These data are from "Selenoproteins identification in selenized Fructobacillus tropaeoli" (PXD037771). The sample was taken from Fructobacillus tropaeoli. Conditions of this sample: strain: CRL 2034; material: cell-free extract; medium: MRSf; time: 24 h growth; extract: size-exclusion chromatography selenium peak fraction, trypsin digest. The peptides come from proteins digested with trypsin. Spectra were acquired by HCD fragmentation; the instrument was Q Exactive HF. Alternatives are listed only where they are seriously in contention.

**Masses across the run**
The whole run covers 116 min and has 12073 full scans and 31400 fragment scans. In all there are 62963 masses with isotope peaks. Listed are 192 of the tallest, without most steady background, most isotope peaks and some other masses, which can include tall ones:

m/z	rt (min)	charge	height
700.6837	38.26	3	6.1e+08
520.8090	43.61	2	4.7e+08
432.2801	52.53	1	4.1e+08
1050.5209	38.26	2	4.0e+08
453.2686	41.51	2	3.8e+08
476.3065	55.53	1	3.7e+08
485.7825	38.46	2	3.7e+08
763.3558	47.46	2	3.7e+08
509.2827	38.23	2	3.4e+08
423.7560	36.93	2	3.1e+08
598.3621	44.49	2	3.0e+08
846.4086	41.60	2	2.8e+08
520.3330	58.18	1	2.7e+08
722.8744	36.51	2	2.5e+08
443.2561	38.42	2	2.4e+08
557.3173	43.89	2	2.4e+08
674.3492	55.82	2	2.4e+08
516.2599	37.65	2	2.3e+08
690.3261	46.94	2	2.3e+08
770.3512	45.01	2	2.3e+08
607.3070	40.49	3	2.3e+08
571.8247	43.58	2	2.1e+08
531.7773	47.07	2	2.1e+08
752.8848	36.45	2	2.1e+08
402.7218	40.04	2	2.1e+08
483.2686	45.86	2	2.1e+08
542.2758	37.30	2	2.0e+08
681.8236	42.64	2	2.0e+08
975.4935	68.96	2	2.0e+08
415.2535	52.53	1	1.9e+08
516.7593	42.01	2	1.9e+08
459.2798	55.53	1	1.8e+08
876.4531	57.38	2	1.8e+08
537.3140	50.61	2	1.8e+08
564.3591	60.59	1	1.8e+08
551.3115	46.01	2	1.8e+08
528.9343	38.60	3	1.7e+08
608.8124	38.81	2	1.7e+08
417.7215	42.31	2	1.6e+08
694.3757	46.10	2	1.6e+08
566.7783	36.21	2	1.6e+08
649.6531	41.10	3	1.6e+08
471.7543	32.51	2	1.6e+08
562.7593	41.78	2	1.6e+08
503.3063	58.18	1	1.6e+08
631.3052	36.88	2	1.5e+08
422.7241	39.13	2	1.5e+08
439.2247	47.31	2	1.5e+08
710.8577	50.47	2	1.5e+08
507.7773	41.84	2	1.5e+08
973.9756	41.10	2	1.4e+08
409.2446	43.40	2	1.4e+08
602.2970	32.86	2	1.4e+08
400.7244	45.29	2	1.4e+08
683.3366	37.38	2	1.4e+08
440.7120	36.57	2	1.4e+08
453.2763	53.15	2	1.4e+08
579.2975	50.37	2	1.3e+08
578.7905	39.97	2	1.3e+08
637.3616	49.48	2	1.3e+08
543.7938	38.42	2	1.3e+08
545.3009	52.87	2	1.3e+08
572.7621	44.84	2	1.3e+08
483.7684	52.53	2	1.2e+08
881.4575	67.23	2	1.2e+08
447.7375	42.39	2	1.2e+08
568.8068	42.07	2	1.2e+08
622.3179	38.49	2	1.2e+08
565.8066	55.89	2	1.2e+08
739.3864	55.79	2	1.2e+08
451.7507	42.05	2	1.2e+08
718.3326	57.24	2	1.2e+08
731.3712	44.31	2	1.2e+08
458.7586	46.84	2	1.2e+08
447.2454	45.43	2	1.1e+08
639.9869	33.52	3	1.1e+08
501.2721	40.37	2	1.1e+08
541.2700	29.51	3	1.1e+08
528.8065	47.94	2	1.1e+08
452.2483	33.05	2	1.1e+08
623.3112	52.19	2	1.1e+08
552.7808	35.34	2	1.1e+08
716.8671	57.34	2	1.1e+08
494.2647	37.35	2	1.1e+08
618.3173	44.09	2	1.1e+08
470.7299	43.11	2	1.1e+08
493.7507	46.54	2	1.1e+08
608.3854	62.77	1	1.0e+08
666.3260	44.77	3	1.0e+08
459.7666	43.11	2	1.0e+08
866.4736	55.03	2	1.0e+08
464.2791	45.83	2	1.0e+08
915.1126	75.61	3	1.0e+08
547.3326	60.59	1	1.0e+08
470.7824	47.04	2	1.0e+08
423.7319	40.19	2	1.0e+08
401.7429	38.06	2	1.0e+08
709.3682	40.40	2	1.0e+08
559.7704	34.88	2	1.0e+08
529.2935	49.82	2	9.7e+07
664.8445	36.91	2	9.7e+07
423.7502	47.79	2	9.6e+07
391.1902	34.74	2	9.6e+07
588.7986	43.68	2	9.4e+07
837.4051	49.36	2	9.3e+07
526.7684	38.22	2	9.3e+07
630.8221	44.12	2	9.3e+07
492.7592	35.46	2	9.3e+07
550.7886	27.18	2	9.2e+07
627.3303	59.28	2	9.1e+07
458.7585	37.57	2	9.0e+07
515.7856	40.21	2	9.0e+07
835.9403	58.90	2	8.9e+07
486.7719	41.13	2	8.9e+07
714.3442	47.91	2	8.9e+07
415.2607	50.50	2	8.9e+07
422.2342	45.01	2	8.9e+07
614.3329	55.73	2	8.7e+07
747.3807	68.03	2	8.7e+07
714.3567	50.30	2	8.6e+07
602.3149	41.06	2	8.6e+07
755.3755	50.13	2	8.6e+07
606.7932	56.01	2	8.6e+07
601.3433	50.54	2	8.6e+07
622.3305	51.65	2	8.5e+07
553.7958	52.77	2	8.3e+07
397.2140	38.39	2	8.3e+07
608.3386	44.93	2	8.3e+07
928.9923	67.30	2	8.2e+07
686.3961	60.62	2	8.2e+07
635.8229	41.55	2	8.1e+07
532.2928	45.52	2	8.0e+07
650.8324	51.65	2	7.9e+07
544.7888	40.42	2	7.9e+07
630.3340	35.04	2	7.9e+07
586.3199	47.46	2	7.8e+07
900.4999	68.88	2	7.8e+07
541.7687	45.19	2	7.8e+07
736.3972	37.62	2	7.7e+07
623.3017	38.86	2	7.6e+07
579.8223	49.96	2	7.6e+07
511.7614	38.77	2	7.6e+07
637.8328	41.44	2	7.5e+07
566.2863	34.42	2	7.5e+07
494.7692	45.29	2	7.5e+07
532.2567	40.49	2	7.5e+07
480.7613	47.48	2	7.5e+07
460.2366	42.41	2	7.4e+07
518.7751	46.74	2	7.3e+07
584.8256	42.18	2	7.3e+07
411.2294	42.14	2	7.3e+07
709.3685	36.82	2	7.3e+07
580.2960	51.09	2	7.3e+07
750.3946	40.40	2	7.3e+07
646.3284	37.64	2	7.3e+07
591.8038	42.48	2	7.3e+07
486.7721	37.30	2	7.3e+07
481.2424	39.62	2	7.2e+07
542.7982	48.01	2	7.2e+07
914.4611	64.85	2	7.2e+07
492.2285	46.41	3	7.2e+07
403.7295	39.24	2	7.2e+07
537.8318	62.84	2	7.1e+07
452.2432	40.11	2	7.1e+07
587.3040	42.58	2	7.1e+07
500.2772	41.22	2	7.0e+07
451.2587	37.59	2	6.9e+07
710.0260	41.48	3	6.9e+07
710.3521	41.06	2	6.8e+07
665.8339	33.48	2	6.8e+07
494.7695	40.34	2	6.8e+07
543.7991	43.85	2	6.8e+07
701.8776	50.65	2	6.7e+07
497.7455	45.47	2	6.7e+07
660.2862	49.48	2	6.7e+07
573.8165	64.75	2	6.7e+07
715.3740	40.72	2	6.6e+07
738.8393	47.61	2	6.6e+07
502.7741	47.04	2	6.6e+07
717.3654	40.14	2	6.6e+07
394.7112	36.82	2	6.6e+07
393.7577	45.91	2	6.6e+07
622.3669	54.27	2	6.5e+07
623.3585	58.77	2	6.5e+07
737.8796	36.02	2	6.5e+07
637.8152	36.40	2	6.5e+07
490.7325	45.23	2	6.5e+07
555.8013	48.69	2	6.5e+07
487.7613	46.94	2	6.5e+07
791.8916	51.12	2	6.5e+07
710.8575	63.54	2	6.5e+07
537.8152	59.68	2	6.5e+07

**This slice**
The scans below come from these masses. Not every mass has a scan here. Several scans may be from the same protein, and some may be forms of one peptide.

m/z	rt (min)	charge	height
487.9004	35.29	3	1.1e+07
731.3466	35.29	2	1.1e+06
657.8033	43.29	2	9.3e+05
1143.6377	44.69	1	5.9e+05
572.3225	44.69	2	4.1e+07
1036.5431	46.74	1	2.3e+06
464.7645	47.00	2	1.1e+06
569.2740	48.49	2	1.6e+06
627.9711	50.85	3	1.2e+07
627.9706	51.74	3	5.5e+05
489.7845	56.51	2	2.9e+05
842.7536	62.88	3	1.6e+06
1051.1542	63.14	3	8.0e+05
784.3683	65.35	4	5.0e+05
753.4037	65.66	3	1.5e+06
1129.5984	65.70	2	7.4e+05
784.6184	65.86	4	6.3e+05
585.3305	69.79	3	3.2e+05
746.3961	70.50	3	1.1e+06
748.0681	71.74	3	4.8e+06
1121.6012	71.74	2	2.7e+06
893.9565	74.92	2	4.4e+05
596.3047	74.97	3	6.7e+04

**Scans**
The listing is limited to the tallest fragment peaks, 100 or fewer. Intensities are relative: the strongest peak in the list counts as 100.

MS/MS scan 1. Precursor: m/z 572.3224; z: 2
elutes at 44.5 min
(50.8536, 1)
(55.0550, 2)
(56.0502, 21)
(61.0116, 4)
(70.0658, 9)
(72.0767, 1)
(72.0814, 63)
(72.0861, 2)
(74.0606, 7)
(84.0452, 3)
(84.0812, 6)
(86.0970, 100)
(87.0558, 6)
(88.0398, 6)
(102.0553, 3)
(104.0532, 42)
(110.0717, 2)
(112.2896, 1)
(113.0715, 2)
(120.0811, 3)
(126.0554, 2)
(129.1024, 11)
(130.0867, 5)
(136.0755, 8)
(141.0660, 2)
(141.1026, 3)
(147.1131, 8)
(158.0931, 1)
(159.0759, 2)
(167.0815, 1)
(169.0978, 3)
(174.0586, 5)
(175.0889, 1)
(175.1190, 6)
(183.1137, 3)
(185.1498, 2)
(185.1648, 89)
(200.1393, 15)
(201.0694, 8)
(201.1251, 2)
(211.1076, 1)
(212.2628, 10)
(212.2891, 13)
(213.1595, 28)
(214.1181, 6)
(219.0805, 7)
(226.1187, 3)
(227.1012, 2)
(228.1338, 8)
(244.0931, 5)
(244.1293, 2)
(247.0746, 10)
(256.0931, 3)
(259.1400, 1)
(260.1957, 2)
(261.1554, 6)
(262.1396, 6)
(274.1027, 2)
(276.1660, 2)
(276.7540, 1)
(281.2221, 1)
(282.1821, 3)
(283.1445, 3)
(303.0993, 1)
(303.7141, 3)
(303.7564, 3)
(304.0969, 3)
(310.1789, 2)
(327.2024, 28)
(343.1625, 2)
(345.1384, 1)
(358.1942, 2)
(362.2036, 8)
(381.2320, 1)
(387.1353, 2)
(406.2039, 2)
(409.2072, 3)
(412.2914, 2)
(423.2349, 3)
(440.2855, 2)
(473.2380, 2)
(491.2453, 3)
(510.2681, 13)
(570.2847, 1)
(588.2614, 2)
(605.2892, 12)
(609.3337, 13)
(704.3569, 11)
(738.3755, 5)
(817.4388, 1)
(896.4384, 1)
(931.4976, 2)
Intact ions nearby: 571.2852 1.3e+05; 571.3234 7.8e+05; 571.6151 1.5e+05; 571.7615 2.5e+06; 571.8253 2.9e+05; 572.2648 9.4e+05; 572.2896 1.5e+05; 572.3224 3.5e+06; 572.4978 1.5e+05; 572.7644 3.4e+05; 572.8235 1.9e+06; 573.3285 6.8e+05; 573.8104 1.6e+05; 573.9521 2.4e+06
Fragment matches: 147.1131 y1; 261.1554 y2; 362.2036 y3; 491.2453 y4; 605.2892 y5; 704.3569 y6; 817.4388 y7; 213.1595 b2; 327.2024 b3; 440.2855 b4; 129.1024 y1-H2O; 130.0867 y1-NH3; 244.1293 y2-NH3; 473.2380 y4-H2O; 588.2614 y5-NH3; 310.1789 b3-NH3; 185.1648 a2; 412.2914 a4; 200.1393 internal-NL-CO; 214.1181 internal-VN; 228.1338 internal-NL; 244.0931 internal-NE; 343.1625 internal-VNE; 345.1384 internal-NET; 72.0814 V immonium; 74.0606 T immonium; 84.0452 E-H2O immonium; 84.0812 K-NH3 immonium; 86.0970 L/I immonium; 87.0558 N immonium; 102.0553 E immonium
Likeliest peptide: LVNLVNETNK, 0.99

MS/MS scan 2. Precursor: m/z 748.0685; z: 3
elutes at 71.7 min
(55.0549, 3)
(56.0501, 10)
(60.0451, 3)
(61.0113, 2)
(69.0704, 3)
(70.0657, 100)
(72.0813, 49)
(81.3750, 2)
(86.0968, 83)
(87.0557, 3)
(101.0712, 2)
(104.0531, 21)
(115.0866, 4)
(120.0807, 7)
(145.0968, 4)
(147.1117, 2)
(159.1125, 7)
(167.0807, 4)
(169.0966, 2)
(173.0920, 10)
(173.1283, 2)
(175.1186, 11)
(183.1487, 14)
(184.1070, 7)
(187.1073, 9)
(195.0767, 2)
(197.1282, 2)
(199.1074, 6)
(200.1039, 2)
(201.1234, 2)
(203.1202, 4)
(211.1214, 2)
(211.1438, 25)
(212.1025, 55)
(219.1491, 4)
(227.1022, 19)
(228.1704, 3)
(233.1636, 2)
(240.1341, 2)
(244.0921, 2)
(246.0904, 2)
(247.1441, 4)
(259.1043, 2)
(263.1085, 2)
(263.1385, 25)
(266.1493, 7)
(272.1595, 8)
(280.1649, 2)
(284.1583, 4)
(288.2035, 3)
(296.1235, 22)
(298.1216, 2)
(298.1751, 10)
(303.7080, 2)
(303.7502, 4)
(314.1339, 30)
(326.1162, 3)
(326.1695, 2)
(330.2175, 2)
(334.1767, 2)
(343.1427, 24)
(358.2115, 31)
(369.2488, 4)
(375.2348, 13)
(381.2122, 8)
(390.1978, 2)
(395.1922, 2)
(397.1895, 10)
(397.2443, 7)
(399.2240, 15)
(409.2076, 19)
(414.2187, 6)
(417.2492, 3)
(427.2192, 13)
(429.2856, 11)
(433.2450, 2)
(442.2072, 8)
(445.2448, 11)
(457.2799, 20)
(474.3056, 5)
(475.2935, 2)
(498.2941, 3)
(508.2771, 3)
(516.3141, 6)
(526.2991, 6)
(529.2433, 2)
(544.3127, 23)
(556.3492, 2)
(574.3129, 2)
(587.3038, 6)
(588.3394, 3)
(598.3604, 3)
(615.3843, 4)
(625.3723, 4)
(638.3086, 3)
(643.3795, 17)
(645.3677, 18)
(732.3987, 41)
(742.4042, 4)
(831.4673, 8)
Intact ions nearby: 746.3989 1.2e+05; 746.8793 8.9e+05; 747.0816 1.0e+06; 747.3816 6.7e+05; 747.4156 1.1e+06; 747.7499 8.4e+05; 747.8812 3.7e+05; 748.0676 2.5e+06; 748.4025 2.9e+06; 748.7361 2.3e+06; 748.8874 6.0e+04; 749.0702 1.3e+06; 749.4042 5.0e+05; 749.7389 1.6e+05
Fragment matches: 175.1186 y1; 288.2035 y2; 375.2348 y3; 474.3056 y4; 645.3677 y6; 732.3987 y7; 831.4673 y8; 587.3038 y11++; 187.1073 b2; 284.1583 b3; 397.2443 b4; 544.3127 b5; 643.3795 b6; 358.2115 y3-NH3; 457.2799 y4-NH3; 169.0966 b2-H2O; 266.1493 b3-H2O; 526.2991 b5-H2O; 625.3723 b6-H2O; 159.1125 a2; 369.2488 a4; 516.3141 a5; 615.3843 a6; 173.1283 internal-SI-CO; 183.1487 internal-PL-CO; 184.1070 internal-PN-CO; 197.1282 internal-VP; 199.1074 internal-PE-CO; 201.1234 internal-SI; 211.1438 internal-PL; 212.1025 internal-PN; 219.1491 internal-FV-CO; 227.1022 internal-PE; 246.0904 internal-NM; 247.1441 internal-FV; 259.1043 internal-SGN; 280.1649 internal-SPL-H2O; 296.1235 internal-PES-H2O; 298.1751 internal-SPL; 314.1339 internal-PES; 326.1695 internal-VPE; 343.1427 internal-PNM; 427.2192 internal-PESI; 445.2448 internal-SPLF; 529.2433 internal-PNMVS; 60.0451 S immonium; 70.0657 P immonium; 72.0813 V immonium; 86.0968 L/I immonium; 87.0557 N immonium; 104.0531 M immonium; 120.0807 F immonium
Likeliest peptide: VSPLFVPESIPNMVSGNVSLR, 0.99

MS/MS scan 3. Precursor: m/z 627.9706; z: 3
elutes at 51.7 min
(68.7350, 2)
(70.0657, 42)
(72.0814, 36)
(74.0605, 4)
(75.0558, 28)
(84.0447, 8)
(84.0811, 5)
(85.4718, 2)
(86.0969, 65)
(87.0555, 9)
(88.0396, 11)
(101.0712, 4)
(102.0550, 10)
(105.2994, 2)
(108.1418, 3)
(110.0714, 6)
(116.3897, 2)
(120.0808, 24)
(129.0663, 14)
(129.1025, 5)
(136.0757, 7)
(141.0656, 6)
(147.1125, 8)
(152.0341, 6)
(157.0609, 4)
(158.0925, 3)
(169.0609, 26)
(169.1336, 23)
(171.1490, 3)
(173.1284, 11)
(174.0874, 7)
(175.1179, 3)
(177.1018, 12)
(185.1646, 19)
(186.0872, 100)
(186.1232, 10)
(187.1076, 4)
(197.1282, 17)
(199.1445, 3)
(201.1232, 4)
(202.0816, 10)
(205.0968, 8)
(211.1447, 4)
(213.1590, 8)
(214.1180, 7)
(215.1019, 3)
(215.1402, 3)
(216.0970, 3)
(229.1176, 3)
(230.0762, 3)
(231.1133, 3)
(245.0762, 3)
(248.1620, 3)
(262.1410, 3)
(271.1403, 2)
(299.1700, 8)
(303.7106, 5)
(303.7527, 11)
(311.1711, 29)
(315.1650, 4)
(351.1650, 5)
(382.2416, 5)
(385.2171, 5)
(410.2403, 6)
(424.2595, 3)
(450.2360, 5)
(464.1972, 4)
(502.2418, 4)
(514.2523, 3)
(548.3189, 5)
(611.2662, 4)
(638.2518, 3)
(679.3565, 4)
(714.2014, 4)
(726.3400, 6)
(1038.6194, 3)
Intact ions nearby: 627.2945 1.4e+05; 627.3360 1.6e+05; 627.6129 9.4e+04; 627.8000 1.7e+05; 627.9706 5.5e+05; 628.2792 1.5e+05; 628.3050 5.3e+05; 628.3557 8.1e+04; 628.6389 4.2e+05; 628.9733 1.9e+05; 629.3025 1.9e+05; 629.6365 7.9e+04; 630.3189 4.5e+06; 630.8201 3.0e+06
Fragment matches: 147.1125 y1; 74.0605 y1++; 248.1620 y2; 385.2171 y3; 514.2523 y4; 726.3400 y6; 186.0872 b2; 299.1700 b3; 129.1025 y1-H2O; 611.2662 y5-H2O; 169.0609 b2-NH3; 158.0925 a2; 169.1336 internal-PV-CO; 177.1018 internal-GF-CO; 186.1232 internal-VN-CO; 197.1282 internal-PV; 205.0968 internal-GF; 211.1447 internal-LP; 214.1180 internal-VN; 245.0762 internal-DE; 271.1403 internal-NVG; 311.1711 internal-PVN; 410.2403 internal-PVNV; 70.0657 P immonium; 72.0814 V immonium; 84.0447 E-H2O immonium; 84.0811 K-NH3 immonium; 86.0969 L/I immonium; 87.0555 N immonium; 88.0396 D immonium; 101.0712 Q immonium; 102.0550 E immonium; 110.0714 H immonium; 120.0808 F immonium
Likeliest peptide: GQLPVNVGFDEPDEHTK, 0.90

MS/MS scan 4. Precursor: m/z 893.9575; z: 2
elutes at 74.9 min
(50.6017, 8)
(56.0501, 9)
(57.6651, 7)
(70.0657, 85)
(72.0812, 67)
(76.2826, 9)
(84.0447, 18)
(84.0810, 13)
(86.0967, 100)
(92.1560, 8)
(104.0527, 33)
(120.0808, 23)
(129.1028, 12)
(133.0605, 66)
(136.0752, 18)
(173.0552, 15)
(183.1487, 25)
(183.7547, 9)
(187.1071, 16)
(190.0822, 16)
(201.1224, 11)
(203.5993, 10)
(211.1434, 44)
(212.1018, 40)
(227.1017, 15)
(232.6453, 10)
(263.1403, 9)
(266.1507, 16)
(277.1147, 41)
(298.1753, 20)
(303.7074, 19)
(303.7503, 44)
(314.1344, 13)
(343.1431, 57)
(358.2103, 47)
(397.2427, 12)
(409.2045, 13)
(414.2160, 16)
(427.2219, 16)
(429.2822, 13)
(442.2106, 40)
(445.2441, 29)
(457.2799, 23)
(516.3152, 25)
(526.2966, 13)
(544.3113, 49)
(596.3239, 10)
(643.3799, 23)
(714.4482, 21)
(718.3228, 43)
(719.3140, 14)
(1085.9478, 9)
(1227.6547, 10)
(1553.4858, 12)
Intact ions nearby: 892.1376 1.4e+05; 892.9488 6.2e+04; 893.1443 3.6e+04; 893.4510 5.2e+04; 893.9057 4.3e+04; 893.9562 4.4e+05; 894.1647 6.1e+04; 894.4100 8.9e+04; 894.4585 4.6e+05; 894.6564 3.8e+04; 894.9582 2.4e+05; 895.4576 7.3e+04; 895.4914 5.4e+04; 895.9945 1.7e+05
Against scan 2, this peptide measures about 455.28 Da lighter. The peaks in common include that scan's b2, b4, b5 and b6. Shifted by that mass: scan 2's y6 to 190.0822 (y2 here), y7 to 277.1147 (y3 here).
Fragment matches: 133.0605 y1; 190.0822 y2; 277.1147 y3; 718.3228 y7; 187.1071 b2; 397.2427 b4; 544.3113 b5; 643.3799 b6; 173.0552 y2-NH3; 266.1507 b3-H2O; 526.2966 b5-H2O; 516.3152 a5; 183.1487 internal-PL-CO; 201.1224 internal-SI; 211.1434 internal-PL; 212.1018 internal-PN; 227.1017 internal-PE; 298.1753 internal-SPL; 314.1344 internal-PES; 343.1431 internal-PNM; 358.2103 internal-PLF; 442.2106 internal-PNMV; 445.2441 internal-SPLF; 457.2799 internal-PLFV; 70.0657 P immonium; 72.0812 V immonium; 84.0447 E-H2O immonium; 86.0967 L/I immonium; 104.0527 M immonium; 120.0808 F immonium
Likeliest peptide: VSPLFVPESIPNMVSGN, 0.99

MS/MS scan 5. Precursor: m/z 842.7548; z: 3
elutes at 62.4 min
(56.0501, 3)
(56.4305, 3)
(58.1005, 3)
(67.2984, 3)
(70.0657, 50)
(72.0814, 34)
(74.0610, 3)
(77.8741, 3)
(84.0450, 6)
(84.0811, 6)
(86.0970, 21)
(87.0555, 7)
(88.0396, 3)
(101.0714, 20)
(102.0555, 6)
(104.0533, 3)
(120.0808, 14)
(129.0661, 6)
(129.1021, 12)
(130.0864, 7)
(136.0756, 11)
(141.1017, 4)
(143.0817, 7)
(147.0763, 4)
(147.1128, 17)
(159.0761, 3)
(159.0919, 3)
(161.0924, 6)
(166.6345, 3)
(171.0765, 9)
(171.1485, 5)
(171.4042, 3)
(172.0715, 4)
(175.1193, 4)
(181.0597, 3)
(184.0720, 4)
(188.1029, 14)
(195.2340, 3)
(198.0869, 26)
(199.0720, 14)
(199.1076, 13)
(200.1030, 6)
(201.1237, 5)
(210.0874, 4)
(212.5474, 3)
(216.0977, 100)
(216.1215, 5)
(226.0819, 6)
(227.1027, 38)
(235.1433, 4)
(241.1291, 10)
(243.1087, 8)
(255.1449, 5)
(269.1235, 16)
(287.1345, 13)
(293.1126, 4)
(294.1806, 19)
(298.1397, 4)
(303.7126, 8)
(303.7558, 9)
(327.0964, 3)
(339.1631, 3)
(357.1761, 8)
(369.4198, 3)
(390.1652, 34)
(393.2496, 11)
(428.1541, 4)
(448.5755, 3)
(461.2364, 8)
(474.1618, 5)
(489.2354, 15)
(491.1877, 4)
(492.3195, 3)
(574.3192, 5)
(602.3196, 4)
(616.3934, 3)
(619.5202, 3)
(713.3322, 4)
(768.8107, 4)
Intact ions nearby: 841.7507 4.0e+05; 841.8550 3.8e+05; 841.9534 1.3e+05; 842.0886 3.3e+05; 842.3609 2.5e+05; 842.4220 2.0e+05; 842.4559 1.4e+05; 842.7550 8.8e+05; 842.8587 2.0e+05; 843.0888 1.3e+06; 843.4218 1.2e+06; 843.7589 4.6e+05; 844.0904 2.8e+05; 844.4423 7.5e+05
Fragment matches: 147.1128 y1; 74.0610 y1++; 294.1806 y2; 393.2496 y3; 492.3195 y4; 602.3196 y12++; 216.0977 b2; 287.1345 b3; 129.1021 y1-H2O; 130.0864 y1-NH3; 198.0869 b2-H2O; 199.0720 b2-NH3; 269.1235 b3-H2O; 87.0555 a1; 188.1029 a2; 143.0817 internal-AA; 159.0761 internal-SA; 199.1076 internal-PE-CO; 201.1237 internal-LS; 227.1027 internal-PE; 293.1126 internal-EY; 298.1397 internal-APE; 390.1652 internal-PEY; 489.2354 internal-PEYV; 70.0657 P immonium; 72.0814 V immonium; 84.0450 E-H2O immonium; 84.0811 K-NH3 immonium; 86.0970 L/I immonium; 102.0555 E immonium; 120.0808 F immonium; 136.0756 Y immonium
Likeliest peptide: NTAPEYVLSANYGFGGHNAAVVFK, 0.90

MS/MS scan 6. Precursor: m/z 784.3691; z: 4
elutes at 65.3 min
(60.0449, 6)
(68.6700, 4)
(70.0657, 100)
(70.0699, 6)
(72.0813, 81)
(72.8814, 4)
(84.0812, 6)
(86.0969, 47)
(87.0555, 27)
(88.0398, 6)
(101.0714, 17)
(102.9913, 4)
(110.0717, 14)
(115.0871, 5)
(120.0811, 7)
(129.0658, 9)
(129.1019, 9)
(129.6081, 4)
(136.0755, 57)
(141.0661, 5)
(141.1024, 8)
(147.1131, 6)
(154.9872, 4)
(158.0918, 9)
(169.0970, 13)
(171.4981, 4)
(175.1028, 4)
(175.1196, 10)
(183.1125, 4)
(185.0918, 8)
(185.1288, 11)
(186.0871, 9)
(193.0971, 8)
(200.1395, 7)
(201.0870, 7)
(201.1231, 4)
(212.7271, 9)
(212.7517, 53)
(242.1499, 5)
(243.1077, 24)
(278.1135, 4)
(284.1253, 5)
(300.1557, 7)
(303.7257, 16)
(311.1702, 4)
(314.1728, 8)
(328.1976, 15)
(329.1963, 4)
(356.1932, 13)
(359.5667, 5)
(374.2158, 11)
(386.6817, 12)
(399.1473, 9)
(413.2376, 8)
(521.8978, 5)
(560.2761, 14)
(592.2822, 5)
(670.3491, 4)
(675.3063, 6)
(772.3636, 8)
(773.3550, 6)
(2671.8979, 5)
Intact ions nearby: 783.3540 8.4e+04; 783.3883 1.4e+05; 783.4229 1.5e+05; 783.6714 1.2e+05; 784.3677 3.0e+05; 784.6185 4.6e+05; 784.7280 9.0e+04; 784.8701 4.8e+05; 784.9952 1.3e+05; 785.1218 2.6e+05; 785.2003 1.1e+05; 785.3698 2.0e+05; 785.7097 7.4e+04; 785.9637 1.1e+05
Fragment matches: 175.1196 y1; 374.2158 y4; 560.2761 y6; 675.3063 y7; 772.3636 y8; 386.6817 y8++; 129.0658 b2; 243.1077 b3; 356.1932 b4; 158.0918 y1-NH3; 101.0714 a2; 328.1976 a4; 141.1024 internal-PA-CO; 169.0970 internal-PA; 185.0918 internal-SP; 185.1288 internal-LA; 186.0871 internal-AN; 201.0870 internal-AE; 278.1135 internal-GYG; 284.1253 internal-APD; 300.1557 internal-AEV; 314.1728 internal-LAE; 413.2376 internal-LAEV; 60.0449 S immonium; 70.0657 P immonium; 72.0813 V immonium; 86.0969 L/I immonium; 87.0555 N immonium; 88.0398 D immonium; 110.0717 H immonium; 136.0755 Y immonium
Likeliest peptide: GANILAEVVGYGASSDAYHMTSPAPDGEGAAR, 0.90

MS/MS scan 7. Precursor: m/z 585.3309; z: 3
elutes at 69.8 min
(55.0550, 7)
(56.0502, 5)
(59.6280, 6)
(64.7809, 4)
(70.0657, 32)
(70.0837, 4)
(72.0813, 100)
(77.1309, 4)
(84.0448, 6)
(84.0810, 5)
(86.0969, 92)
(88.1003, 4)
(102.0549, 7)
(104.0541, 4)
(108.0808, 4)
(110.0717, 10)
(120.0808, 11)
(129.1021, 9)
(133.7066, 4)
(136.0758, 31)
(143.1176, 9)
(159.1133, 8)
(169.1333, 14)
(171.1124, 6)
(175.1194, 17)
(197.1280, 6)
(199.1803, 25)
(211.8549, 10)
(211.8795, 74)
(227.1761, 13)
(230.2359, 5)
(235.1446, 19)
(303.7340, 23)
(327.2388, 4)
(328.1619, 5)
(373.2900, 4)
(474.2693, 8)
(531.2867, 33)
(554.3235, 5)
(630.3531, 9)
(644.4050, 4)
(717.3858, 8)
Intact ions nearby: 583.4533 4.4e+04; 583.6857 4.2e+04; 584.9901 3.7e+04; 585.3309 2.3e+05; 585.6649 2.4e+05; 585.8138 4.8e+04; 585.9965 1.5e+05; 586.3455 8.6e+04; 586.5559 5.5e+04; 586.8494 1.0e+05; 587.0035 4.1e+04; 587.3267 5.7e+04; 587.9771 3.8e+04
Fragment matches: 175.1194 y1; 474.2693 y4; 531.2867 y5; 630.3531 y6; 717.3858 y7; 227.1761 b2; 554.3235 b7; 199.1803 a2; 143.1176 internal-LG-CO; 171.1124 internal-LG; 72.0813 V immonium; 84.0448 E-H2O immonium; 86.0969 L/I immonium; 102.0549 E immonium
Likeliest peptide: LLGAAGAIEAVASVGAIDR, 0.90

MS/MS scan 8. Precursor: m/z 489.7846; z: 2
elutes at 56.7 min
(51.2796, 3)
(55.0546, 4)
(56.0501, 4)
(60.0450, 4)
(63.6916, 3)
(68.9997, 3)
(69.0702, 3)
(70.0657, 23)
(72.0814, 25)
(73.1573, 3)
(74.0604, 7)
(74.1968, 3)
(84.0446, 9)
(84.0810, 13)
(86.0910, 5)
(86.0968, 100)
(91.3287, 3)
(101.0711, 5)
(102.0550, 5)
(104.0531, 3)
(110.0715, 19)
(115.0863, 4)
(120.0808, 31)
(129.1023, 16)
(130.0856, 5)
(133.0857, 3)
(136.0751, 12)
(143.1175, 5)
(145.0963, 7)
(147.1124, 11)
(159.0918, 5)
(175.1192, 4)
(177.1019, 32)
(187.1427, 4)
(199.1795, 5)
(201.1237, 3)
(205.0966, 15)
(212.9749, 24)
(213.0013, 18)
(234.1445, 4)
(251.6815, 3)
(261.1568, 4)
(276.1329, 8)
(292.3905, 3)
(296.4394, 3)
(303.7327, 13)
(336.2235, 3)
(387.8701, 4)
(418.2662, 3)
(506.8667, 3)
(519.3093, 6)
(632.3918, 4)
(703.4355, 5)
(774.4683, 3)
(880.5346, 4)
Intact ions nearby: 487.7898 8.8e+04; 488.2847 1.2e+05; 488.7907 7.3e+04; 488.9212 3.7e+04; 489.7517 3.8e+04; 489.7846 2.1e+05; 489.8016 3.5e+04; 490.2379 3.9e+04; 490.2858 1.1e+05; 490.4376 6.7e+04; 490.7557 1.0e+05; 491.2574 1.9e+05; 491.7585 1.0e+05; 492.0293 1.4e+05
Fragment matches: 147.1124 y1; 234.1445 y2; 418.2662 y4; 519.3093 y5; 632.3918 y6; 703.4355 y7; 774.4683 y8; 205.0966 b2; 276.1329 b3; 129.1023 y1-H2O; 130.0856 y1-NH3; 177.1019 a2; 201.1237 internal-LS; 60.0450 S immonium; 74.0604 T immonium; 84.0810 K-NH3 immonium; 86.0968 L/I immonium; 120.0808 F immonium
Likeliest peptide: GFAALTALSK, 0.99

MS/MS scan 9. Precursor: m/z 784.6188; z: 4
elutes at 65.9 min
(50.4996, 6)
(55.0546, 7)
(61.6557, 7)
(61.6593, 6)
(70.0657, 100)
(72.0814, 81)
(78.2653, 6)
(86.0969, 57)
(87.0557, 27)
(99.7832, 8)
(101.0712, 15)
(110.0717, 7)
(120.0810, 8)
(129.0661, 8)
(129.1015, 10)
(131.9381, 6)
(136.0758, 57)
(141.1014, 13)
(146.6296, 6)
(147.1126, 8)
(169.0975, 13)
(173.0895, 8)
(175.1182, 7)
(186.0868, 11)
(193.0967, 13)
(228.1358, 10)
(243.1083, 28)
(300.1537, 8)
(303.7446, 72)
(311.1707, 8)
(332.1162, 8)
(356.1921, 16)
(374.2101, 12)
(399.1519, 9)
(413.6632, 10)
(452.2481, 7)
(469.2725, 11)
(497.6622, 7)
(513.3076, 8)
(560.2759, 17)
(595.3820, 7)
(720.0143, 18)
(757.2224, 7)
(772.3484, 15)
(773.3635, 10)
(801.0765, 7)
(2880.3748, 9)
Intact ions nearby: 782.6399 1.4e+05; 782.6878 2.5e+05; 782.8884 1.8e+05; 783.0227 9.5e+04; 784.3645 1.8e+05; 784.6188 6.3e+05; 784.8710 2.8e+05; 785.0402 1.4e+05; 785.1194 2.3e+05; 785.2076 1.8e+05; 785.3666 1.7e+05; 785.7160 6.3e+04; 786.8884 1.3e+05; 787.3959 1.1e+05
Fragment matches: 175.1182 y1; 374.2101 y4; 560.2759 y6; 772.3484 y8; 129.0661 b2; 243.1083 b3; 356.1921 b4; 469.2725 b5; 452.2481 b5-NH3; 101.0712 a2; 141.1014 internal-PA-CO; 169.0975 internal-PA; 186.0868 internal-AN; 300.1537 internal-AEV; 399.1519 internal-PDGE; 70.0657 P immonium; 72.0814 V immonium; 86.0969 L/I immonium; 87.0557 N immonium; 110.0717 H immonium; 136.0758 Y immonium
Likeliest peptide: GANILAEVVGYGASSDAYHMTSPAPDGEGAAR with an M+1 precursor, 0.90

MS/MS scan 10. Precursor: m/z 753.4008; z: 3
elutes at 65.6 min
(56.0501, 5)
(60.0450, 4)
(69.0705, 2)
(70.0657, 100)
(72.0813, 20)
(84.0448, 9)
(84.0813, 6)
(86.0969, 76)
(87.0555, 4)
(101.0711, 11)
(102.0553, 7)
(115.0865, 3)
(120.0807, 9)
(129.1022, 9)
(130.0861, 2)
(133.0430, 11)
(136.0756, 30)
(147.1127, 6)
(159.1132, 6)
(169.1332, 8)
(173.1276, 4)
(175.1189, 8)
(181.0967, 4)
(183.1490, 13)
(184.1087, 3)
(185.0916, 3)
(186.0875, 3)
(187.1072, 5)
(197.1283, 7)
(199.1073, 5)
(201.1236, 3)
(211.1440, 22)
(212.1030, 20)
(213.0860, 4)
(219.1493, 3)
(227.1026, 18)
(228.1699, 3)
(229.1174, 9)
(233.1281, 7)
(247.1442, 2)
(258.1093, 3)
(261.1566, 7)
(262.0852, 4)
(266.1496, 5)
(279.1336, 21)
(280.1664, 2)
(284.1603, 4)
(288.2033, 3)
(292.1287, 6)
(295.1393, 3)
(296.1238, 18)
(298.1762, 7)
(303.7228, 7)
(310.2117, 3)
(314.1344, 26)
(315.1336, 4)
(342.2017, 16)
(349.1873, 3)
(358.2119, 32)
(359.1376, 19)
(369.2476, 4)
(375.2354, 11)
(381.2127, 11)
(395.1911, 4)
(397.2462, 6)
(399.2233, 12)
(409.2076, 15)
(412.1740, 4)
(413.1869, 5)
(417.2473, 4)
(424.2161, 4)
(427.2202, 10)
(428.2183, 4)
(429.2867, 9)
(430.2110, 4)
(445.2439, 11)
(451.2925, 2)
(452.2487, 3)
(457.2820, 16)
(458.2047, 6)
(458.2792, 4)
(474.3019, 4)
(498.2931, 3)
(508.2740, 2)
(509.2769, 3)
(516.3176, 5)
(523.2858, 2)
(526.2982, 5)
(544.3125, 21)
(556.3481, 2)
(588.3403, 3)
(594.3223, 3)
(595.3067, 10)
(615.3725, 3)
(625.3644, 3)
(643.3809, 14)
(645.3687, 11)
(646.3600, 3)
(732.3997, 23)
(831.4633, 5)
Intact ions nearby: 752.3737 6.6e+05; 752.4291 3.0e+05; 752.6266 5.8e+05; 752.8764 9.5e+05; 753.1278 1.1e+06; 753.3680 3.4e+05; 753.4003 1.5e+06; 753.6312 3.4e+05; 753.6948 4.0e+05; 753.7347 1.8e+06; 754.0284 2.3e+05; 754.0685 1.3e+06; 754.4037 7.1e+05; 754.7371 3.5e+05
Compared with scan 2, the neutral mass is about 16.00 Da heavier. Recurring here: scan 2's b6, y1, y2, y3, y4, y6, y7 and y8. Moved by the same mass, divided by the ion's charge: scan 2's y11++ to 595.3067.
Fragment matches: 175.1189 y1; 288.2033 y2; 375.2354 y3; 474.3019 y4; 588.3403 y5; 645.3687 y6; 732.3997 y7; 831.4633 y8; 595.3067 y11++; 187.1072 b2; 284.1603 b3; 397.2462 b4; 544.3125 b5; 643.3809 b6; 358.2119 y3-NH3; 457.2820 y4-NH3; 266.1496 b3-H2O; 526.2982 b5-H2O; 625.3644 b6-H2O; 159.1132 a2; 369.2476 a4; 516.3176 a5; 169.1332 internal-VP-CO; 173.1276 internal-SI-CO; 183.1490 internal-PL-CO; 184.1087 internal-PN-CO; 185.0916 internal-SP; 197.1283 internal-VP; 199.1073 internal-PE-CO; 201.1236 internal-SI; 211.1440 internal-PL; 212.1030 internal-PN; 219.1493 internal-FV-CO; 227.1026 internal-PE; 247.1442 internal-FV; 262.0852 internal-NM[+15.9949]; 280.1664 internal-SPL-H2O; 296.1238 internal-PES-H2O; 298.1762 internal-SPL; 314.1344 internal-PES; 359.1376 internal-PNM[+15.9949]; 427.2202 internal-PESI; 445.2439 internal-SPLF; 458.2047 internal-PNM[+15.9949]V; 60.0450 S immonium; 70.0657 P immonium; 72.0813 V immonium; 84.0448 E-H2O immonium; 86.0969 L/I immonium; 87.0555 N immonium; 102.0553 E immonium; 120.0807 F immonium
Likeliest peptide: VSPLFVPESIPNM[+15.9949]VSGNVSLR, 0.99
Apparently also in the isolation window: GKDEHLGIQAYPVYQESLANAEAAASFK (4+), giving 147.1127 y1; 381.2127 y3; 452.2487 y4; 523.2858 y5; 594.3223 y6

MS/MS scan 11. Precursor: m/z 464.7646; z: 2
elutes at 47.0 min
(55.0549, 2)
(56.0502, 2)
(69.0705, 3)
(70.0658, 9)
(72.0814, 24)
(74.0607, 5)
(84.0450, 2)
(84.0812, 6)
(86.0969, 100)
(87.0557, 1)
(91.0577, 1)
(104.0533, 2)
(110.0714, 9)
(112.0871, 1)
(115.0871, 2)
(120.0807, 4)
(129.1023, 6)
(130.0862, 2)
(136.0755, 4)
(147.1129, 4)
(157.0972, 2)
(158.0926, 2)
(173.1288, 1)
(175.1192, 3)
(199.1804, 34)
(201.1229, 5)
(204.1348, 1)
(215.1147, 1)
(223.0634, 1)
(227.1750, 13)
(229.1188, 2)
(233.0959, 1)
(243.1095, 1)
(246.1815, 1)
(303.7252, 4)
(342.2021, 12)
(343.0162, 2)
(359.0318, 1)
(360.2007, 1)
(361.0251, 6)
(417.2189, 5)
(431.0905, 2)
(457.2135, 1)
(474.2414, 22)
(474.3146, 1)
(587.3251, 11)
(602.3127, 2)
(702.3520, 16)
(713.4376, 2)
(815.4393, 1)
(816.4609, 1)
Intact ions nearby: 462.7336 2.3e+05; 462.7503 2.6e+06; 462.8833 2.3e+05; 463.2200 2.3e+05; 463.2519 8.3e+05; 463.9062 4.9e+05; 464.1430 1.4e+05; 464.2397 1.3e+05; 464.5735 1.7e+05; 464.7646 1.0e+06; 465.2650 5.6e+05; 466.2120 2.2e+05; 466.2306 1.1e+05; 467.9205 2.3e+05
Fragment matches: 175.1192 y1; 360.2007 y4; 417.2189 y5; 474.2414 y6; 587.3251 y7; 702.3520 y8; 815.4393 y9; 227.1750 b2; 342.2021 b3; 158.0926 y1-NH3; 215.1147 y2-NH3; 457.2135 y6-NH3; 199.1804 a2; 201.1229 internal-LD-CO; 229.1188 internal-LD; 243.1095 internal-GGGA; 86.0969 L/I immonium; 112.0871 R-NH3 immonium
Likeliest peptide: ILDLGGGAGR, 0.99

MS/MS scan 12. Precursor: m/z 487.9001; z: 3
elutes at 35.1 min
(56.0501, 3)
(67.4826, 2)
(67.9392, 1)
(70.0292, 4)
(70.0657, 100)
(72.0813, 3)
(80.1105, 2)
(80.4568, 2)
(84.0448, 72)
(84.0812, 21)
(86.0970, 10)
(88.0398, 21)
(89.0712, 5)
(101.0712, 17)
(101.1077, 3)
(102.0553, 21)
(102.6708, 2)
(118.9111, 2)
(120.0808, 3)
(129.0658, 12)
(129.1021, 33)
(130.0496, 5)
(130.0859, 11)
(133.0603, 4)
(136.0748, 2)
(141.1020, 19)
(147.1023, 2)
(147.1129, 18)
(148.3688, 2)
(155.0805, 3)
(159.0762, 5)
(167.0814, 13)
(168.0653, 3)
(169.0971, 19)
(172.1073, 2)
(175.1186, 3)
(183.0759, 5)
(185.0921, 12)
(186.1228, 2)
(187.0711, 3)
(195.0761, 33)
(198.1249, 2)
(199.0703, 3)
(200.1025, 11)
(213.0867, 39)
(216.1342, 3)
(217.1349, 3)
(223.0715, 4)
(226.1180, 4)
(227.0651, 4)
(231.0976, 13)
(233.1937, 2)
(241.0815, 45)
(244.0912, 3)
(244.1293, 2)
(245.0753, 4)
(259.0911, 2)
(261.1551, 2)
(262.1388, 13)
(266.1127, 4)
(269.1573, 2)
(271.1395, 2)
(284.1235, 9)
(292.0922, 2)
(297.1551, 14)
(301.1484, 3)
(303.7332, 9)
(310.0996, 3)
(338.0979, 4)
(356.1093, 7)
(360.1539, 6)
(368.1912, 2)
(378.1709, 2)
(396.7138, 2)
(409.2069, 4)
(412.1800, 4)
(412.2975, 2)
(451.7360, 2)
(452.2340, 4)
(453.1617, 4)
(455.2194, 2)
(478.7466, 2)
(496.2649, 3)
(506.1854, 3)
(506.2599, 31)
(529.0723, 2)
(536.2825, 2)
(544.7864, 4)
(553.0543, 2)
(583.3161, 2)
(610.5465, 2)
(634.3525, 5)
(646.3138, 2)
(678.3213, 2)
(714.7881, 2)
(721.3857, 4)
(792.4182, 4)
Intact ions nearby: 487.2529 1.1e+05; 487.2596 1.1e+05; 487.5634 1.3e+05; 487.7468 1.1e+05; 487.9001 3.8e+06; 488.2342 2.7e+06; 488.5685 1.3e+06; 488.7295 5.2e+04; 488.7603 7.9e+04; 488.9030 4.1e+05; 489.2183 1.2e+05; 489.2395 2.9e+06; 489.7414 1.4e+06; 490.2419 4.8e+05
Fragment matches: 147.1129 y1; 262.1388 y2; 409.2069 y3; 506.2599 y4; 634.3525 y5; 721.3857 y6; 792.4182 y7; 396.7138 y7++; 496.2649 y9++; 544.7864 y10++; 259.0911 b2; 129.1021 y1-H2O; 130.0859 y1-NH3; 244.1293 y2-H2O; 451.7360 y8-H2O++; 452.2340 y8-NH3++; 536.2825 y10-NH3++; 241.0815 b2-H2O; 356.1093 b3-H2O; 453.1617 b4-H2O; 102.0553 a1; 231.0976 a2; 271.1395 internal-AQA; 284.1235 internal-DPA; 297.1551 internal-PAQ; 360.1539 internal-PFD; 368.1912 internal-PAQA; 412.1800 internal-DPAQ; 583.3161 internal-PAQASK; 70.0657 P immonium; 84.0448 E-H2O immonium; 84.0812 K-NH3 immonium; 88.0398 D immonium; 101.0712 Q immonium; 101.1077 K immonium; 120.0808 F immonium
Likeliest peptide: EEDPAQASKPFDK, 0.99

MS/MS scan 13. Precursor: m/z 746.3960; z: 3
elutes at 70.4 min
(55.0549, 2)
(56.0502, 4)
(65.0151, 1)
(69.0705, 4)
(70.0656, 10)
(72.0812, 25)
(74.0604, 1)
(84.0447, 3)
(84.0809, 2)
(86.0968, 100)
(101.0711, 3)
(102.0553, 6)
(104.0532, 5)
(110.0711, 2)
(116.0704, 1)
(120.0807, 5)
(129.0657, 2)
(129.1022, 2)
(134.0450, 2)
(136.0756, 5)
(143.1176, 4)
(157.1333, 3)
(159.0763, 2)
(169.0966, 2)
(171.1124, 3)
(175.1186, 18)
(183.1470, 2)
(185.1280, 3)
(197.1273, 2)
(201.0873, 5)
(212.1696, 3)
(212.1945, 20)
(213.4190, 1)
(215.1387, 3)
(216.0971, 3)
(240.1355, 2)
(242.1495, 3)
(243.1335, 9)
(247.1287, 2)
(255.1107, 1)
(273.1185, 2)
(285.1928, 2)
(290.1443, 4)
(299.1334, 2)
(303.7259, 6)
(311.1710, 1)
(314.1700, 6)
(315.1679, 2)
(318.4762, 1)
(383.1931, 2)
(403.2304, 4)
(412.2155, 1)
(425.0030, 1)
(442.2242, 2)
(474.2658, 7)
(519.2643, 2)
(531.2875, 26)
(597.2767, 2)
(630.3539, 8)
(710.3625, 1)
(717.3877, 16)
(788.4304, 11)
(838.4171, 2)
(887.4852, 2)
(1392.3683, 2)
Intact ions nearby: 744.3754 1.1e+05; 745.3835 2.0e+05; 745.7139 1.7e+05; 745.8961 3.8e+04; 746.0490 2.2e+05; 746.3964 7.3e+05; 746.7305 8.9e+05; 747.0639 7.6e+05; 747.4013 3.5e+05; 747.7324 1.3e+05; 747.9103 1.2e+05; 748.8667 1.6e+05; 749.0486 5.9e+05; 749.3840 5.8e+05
Relative to scan 7, this peptide measures about 483.20 Da heavier. Recurring here: scan 7's y1, y4, y5, y6 and y7. Shifted by that mass: that scan's b2 to 710.3625 (b7 here).
Fragment matches: 175.1186 y1; 290.1443 y2; 403.2304 y3; 474.2658 y4; 531.2875 y5; 630.3539 y6; 717.3877 y7; 788.4304 y8; 887.4852 y9; 597.2767 b6; 710.3625 b7; 838.4171 b9; 519.2643 b12++; 273.1185 y2-NH3; 101.0711 internal-GA-CO; 129.0657 internal-GA; 143.1176 internal-LG-CO; 157.1333 internal-AI-CO; 159.0763 internal-TG; 171.1124 internal-LG; 185.1280 internal-AI; 201.0873 internal-EA; 215.1387 internal-IE-CO; 242.1495 internal-LGA; 243.1335 internal-IE; 314.1700 internal-AIE; 315.1679 internal-ASVG; 72.0812 V immonium; 74.0604 T immonium; 84.0447 E-H2O immonium; 86.0968 L/I immonium; 102.0553 E immonium; 104.0532 M immonium; 110.0711 H immonium
Likeliest peptide: GMTGHLLGAAGAIEAVASVGAIDR, 0.99

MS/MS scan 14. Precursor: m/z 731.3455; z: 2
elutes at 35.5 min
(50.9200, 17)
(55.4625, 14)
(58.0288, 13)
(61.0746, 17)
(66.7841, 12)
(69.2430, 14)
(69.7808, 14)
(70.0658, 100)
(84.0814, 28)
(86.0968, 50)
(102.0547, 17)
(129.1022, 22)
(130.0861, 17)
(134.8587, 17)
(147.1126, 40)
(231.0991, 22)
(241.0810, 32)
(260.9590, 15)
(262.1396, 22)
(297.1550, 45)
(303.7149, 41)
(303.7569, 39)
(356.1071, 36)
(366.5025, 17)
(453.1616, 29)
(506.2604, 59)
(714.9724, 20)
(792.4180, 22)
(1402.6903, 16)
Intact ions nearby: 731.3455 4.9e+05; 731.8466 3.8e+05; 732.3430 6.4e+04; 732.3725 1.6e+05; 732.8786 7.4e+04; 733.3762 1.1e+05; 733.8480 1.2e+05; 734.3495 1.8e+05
Same neutral mass as scan 12, in a different charge state and at about the same time. Shared peaks include that scan's y1, y2, y4 and y7.
Fragment matches: 147.1126 y1; 262.1396 y2; 506.2604 y4; 792.4180 y7; 129.1022 y1-H2O; 130.0861 y1-NH3; 241.0810 b2-H2O; 356.1071 b3-H2O; 453.1616 b4-H2O; 102.0547 a1; 231.0991 a2; 297.1550 internal-PAQ; 70.0658 P immonium; 84.0814 K-NH3 immonium
Likeliest peptide: EEDPAQASKPFDK, 0.90

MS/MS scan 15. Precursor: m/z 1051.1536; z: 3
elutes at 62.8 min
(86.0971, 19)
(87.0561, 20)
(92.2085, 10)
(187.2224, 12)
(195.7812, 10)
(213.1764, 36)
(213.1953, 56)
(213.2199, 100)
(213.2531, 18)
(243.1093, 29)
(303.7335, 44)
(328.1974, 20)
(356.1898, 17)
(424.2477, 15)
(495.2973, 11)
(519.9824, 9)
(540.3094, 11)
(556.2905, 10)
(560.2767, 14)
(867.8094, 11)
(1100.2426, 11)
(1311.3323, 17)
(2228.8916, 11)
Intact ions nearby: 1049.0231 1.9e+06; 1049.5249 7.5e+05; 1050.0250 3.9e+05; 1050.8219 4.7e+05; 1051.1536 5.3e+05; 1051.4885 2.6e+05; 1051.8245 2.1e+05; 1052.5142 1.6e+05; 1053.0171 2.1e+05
Fragment matches: 560.2767 y6; 243.1093 b3; 356.1898 b4; 540.3094 b6; 328.1974 a4; 86.0971 L/I immonium; 87.0561 N immonium
Likeliest peptide: GANILAEVVGYGASSDAYHM[+15.9949]TSPAPDGEGAAR with an M+1 precursor, 0.60

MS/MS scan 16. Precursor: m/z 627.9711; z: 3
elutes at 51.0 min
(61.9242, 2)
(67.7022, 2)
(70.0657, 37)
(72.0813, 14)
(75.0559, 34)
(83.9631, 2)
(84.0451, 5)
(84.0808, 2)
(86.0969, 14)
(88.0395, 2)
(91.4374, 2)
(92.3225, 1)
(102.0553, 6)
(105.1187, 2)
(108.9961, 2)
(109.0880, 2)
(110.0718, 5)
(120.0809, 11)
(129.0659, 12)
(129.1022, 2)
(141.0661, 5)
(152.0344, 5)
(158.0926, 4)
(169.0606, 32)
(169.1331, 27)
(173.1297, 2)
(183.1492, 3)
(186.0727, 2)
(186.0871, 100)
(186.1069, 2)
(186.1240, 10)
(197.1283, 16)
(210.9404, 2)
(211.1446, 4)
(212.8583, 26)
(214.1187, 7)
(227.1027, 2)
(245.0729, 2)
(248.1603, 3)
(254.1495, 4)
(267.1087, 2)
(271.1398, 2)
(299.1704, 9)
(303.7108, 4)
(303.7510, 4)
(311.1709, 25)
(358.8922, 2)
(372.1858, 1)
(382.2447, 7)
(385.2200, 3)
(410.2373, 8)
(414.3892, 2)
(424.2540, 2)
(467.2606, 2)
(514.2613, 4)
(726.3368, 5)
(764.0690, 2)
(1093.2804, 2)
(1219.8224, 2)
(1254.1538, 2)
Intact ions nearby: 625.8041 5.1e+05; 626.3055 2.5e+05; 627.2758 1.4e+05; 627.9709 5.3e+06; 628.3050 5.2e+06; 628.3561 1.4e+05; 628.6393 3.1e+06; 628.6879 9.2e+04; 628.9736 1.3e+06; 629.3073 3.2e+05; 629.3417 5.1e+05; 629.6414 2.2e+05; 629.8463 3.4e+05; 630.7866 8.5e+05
Same precursor as scan 3. The peaks in common include scan 3's b2, b3, y2, y3, y4 and y6.
Fragment matches: 248.1603 y2; 385.2200 y3; 514.2613 y4; 726.3368 y6; 186.0871 b2; 299.1704 b3; 129.1022 y1-H2O; 169.0606 b2-NH3; 158.0926 a2; 169.1331 internal-PV-CO; 183.1492 internal-LP-CO; 186.1240 internal-VN-CO; 197.1283 internal-PV; 211.1446 internal-LP; 214.1187 internal-VN; 227.1027 internal-EP; 267.1087 internal-EH; 271.1398 internal-NVG; 311.1709 internal-PVN; 410.2373 internal-PVNV; 424.2540 internal-LPVN; 467.2606 internal-PVNVG; 70.0657 P immonium; 72.0813 V immonium; 84.0451 E-H2O immonium; 84.0808 K-NH3 immonium; 86.0969 L/I immonium; 88.0395 D immonium; 102.0553 E immonium; 110.0718 H immonium; 120.0809 F immonium
Likeliest peptide: GQLPVNVGFDEPDEHTK, 0.90

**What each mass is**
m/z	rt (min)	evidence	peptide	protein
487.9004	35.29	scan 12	EEDPAQASKPFDK	3-oxoacyl-[acyl-carrier-protein] synthase 2 (A0ABN9YS26)
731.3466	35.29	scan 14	EEDPAQASKPFDK	3-oxoacyl-[acyl-carrier-protein] synthase 2 (A0ABN9YS26)
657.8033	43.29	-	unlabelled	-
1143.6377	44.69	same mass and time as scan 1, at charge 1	LVNLVNETNK	3-oxoacyl-[acyl-carrier-protein] synthase 2 (A0ABN9YS26)
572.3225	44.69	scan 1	LVNLVNETNK	3-oxoacyl-[acyl-carrier-protein] synthase 2 (A0ABN9YS26)
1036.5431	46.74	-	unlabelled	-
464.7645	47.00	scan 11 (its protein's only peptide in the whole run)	ILDLGGGAGR	SAM-dependent methyltransferase (A0A3F3HFT4) (rests on one peptide)
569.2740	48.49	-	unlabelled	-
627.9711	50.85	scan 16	GQLPVNVGFDEPDEHTK	3-oxoacyl-[acyl-carrier-protein] synthase 2 (A0ABN9YS26)
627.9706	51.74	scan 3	GQLPVNVGFDEPDEHTK	3-oxoacyl-[acyl-carrier-protein] synthase 2 (A0ABN9YS26)
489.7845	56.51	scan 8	GFAALTALSK	3-oxoacyl-[acyl-carrier-protein] synthase 2 (A0ABN9YS26)
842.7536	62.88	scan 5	NTAPEYVLSANYGFGGHNAAVVFK	3-oxoacyl-[acyl-carrier-protein] synthase 2 (A0ABN9YS26)
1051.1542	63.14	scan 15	GANILAEVVGYGASSDAYHM[+15.9949]TSPAPDGEGAAR with an M+1 precursor (uncertain)	3-oxoacyl-[acyl-carrier-protein] synthase 2 (A0ABN9YS26), if the peptide is right
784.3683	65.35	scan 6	GANILAEVVGYGASSDAYHMTSPAPDGEGAAR	3-oxoacyl-[acyl-carrier-protein] synthase 2 (A0ABN9YS26)
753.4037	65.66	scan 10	VSPLFVPESIPNM[+15.9949]VSGNVSLR	3-oxoacyl-[acyl-carrier-protein] synthase 2 (A0ABN9YS26)
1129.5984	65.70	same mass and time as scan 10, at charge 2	VSPLFVPESIPNM[+15.9949]VSGNVSLR	3-oxoacyl-[acyl-carrier-protein] synthase 2 (A0ABN9YS26)
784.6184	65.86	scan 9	GANILAEVVGYGASSDAYHMTSPAPDGEGAAR with an M+1 precursor	3-oxoacyl-[acyl-carrier-protein] synthase 2 (A0ABN9YS26)
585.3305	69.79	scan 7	LLGAAGAIEAVASVGAIDR	3-oxoacyl-[acyl-carrier-protein] synthase 2 (A0ABN9YS26)
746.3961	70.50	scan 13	GMTGHLLGAAGAIEAVASVGAIDR	3-oxoacyl-[acyl-carrier-protein] synthase 2 (A0ABN9YS26)
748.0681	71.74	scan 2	VSPLFVPESIPNMVSGNVSLR	3-oxoacyl-[acyl-carrier-protein] synthase 2 (A0ABN9YS26)
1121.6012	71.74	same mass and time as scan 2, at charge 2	VSPLFVPESIPNMVSGNVSLR	3-oxoacyl-[acyl-carrier-protein] synthase 2 (A0ABN9YS26)
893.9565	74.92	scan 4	VSPLFVPESIPNMVSGN	3-oxoacyl-[acyl-carrier-protein] synthase 2 (A0ABN9YS26)
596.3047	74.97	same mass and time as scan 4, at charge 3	VSPLFVPESIPNMVSGN	3-oxoacyl-[acyl-carrier-protein] synthase 2 (A0ABN9YS26)

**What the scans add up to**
- Scans 1, 2, 3, 4, 5, 6, 7, 8, 9, 10, 12, 13, 14 and 16: 10 peptides of 3-oxoacyl-[acyl-carrier-protein] synthase 2 (R53137_KAKDMLNK_00838, A0ABN9YS26). These scans cover residues 136-156, 208-230, 256-287 and 340-414 of its 416 residues. Scan 15 may belong here too.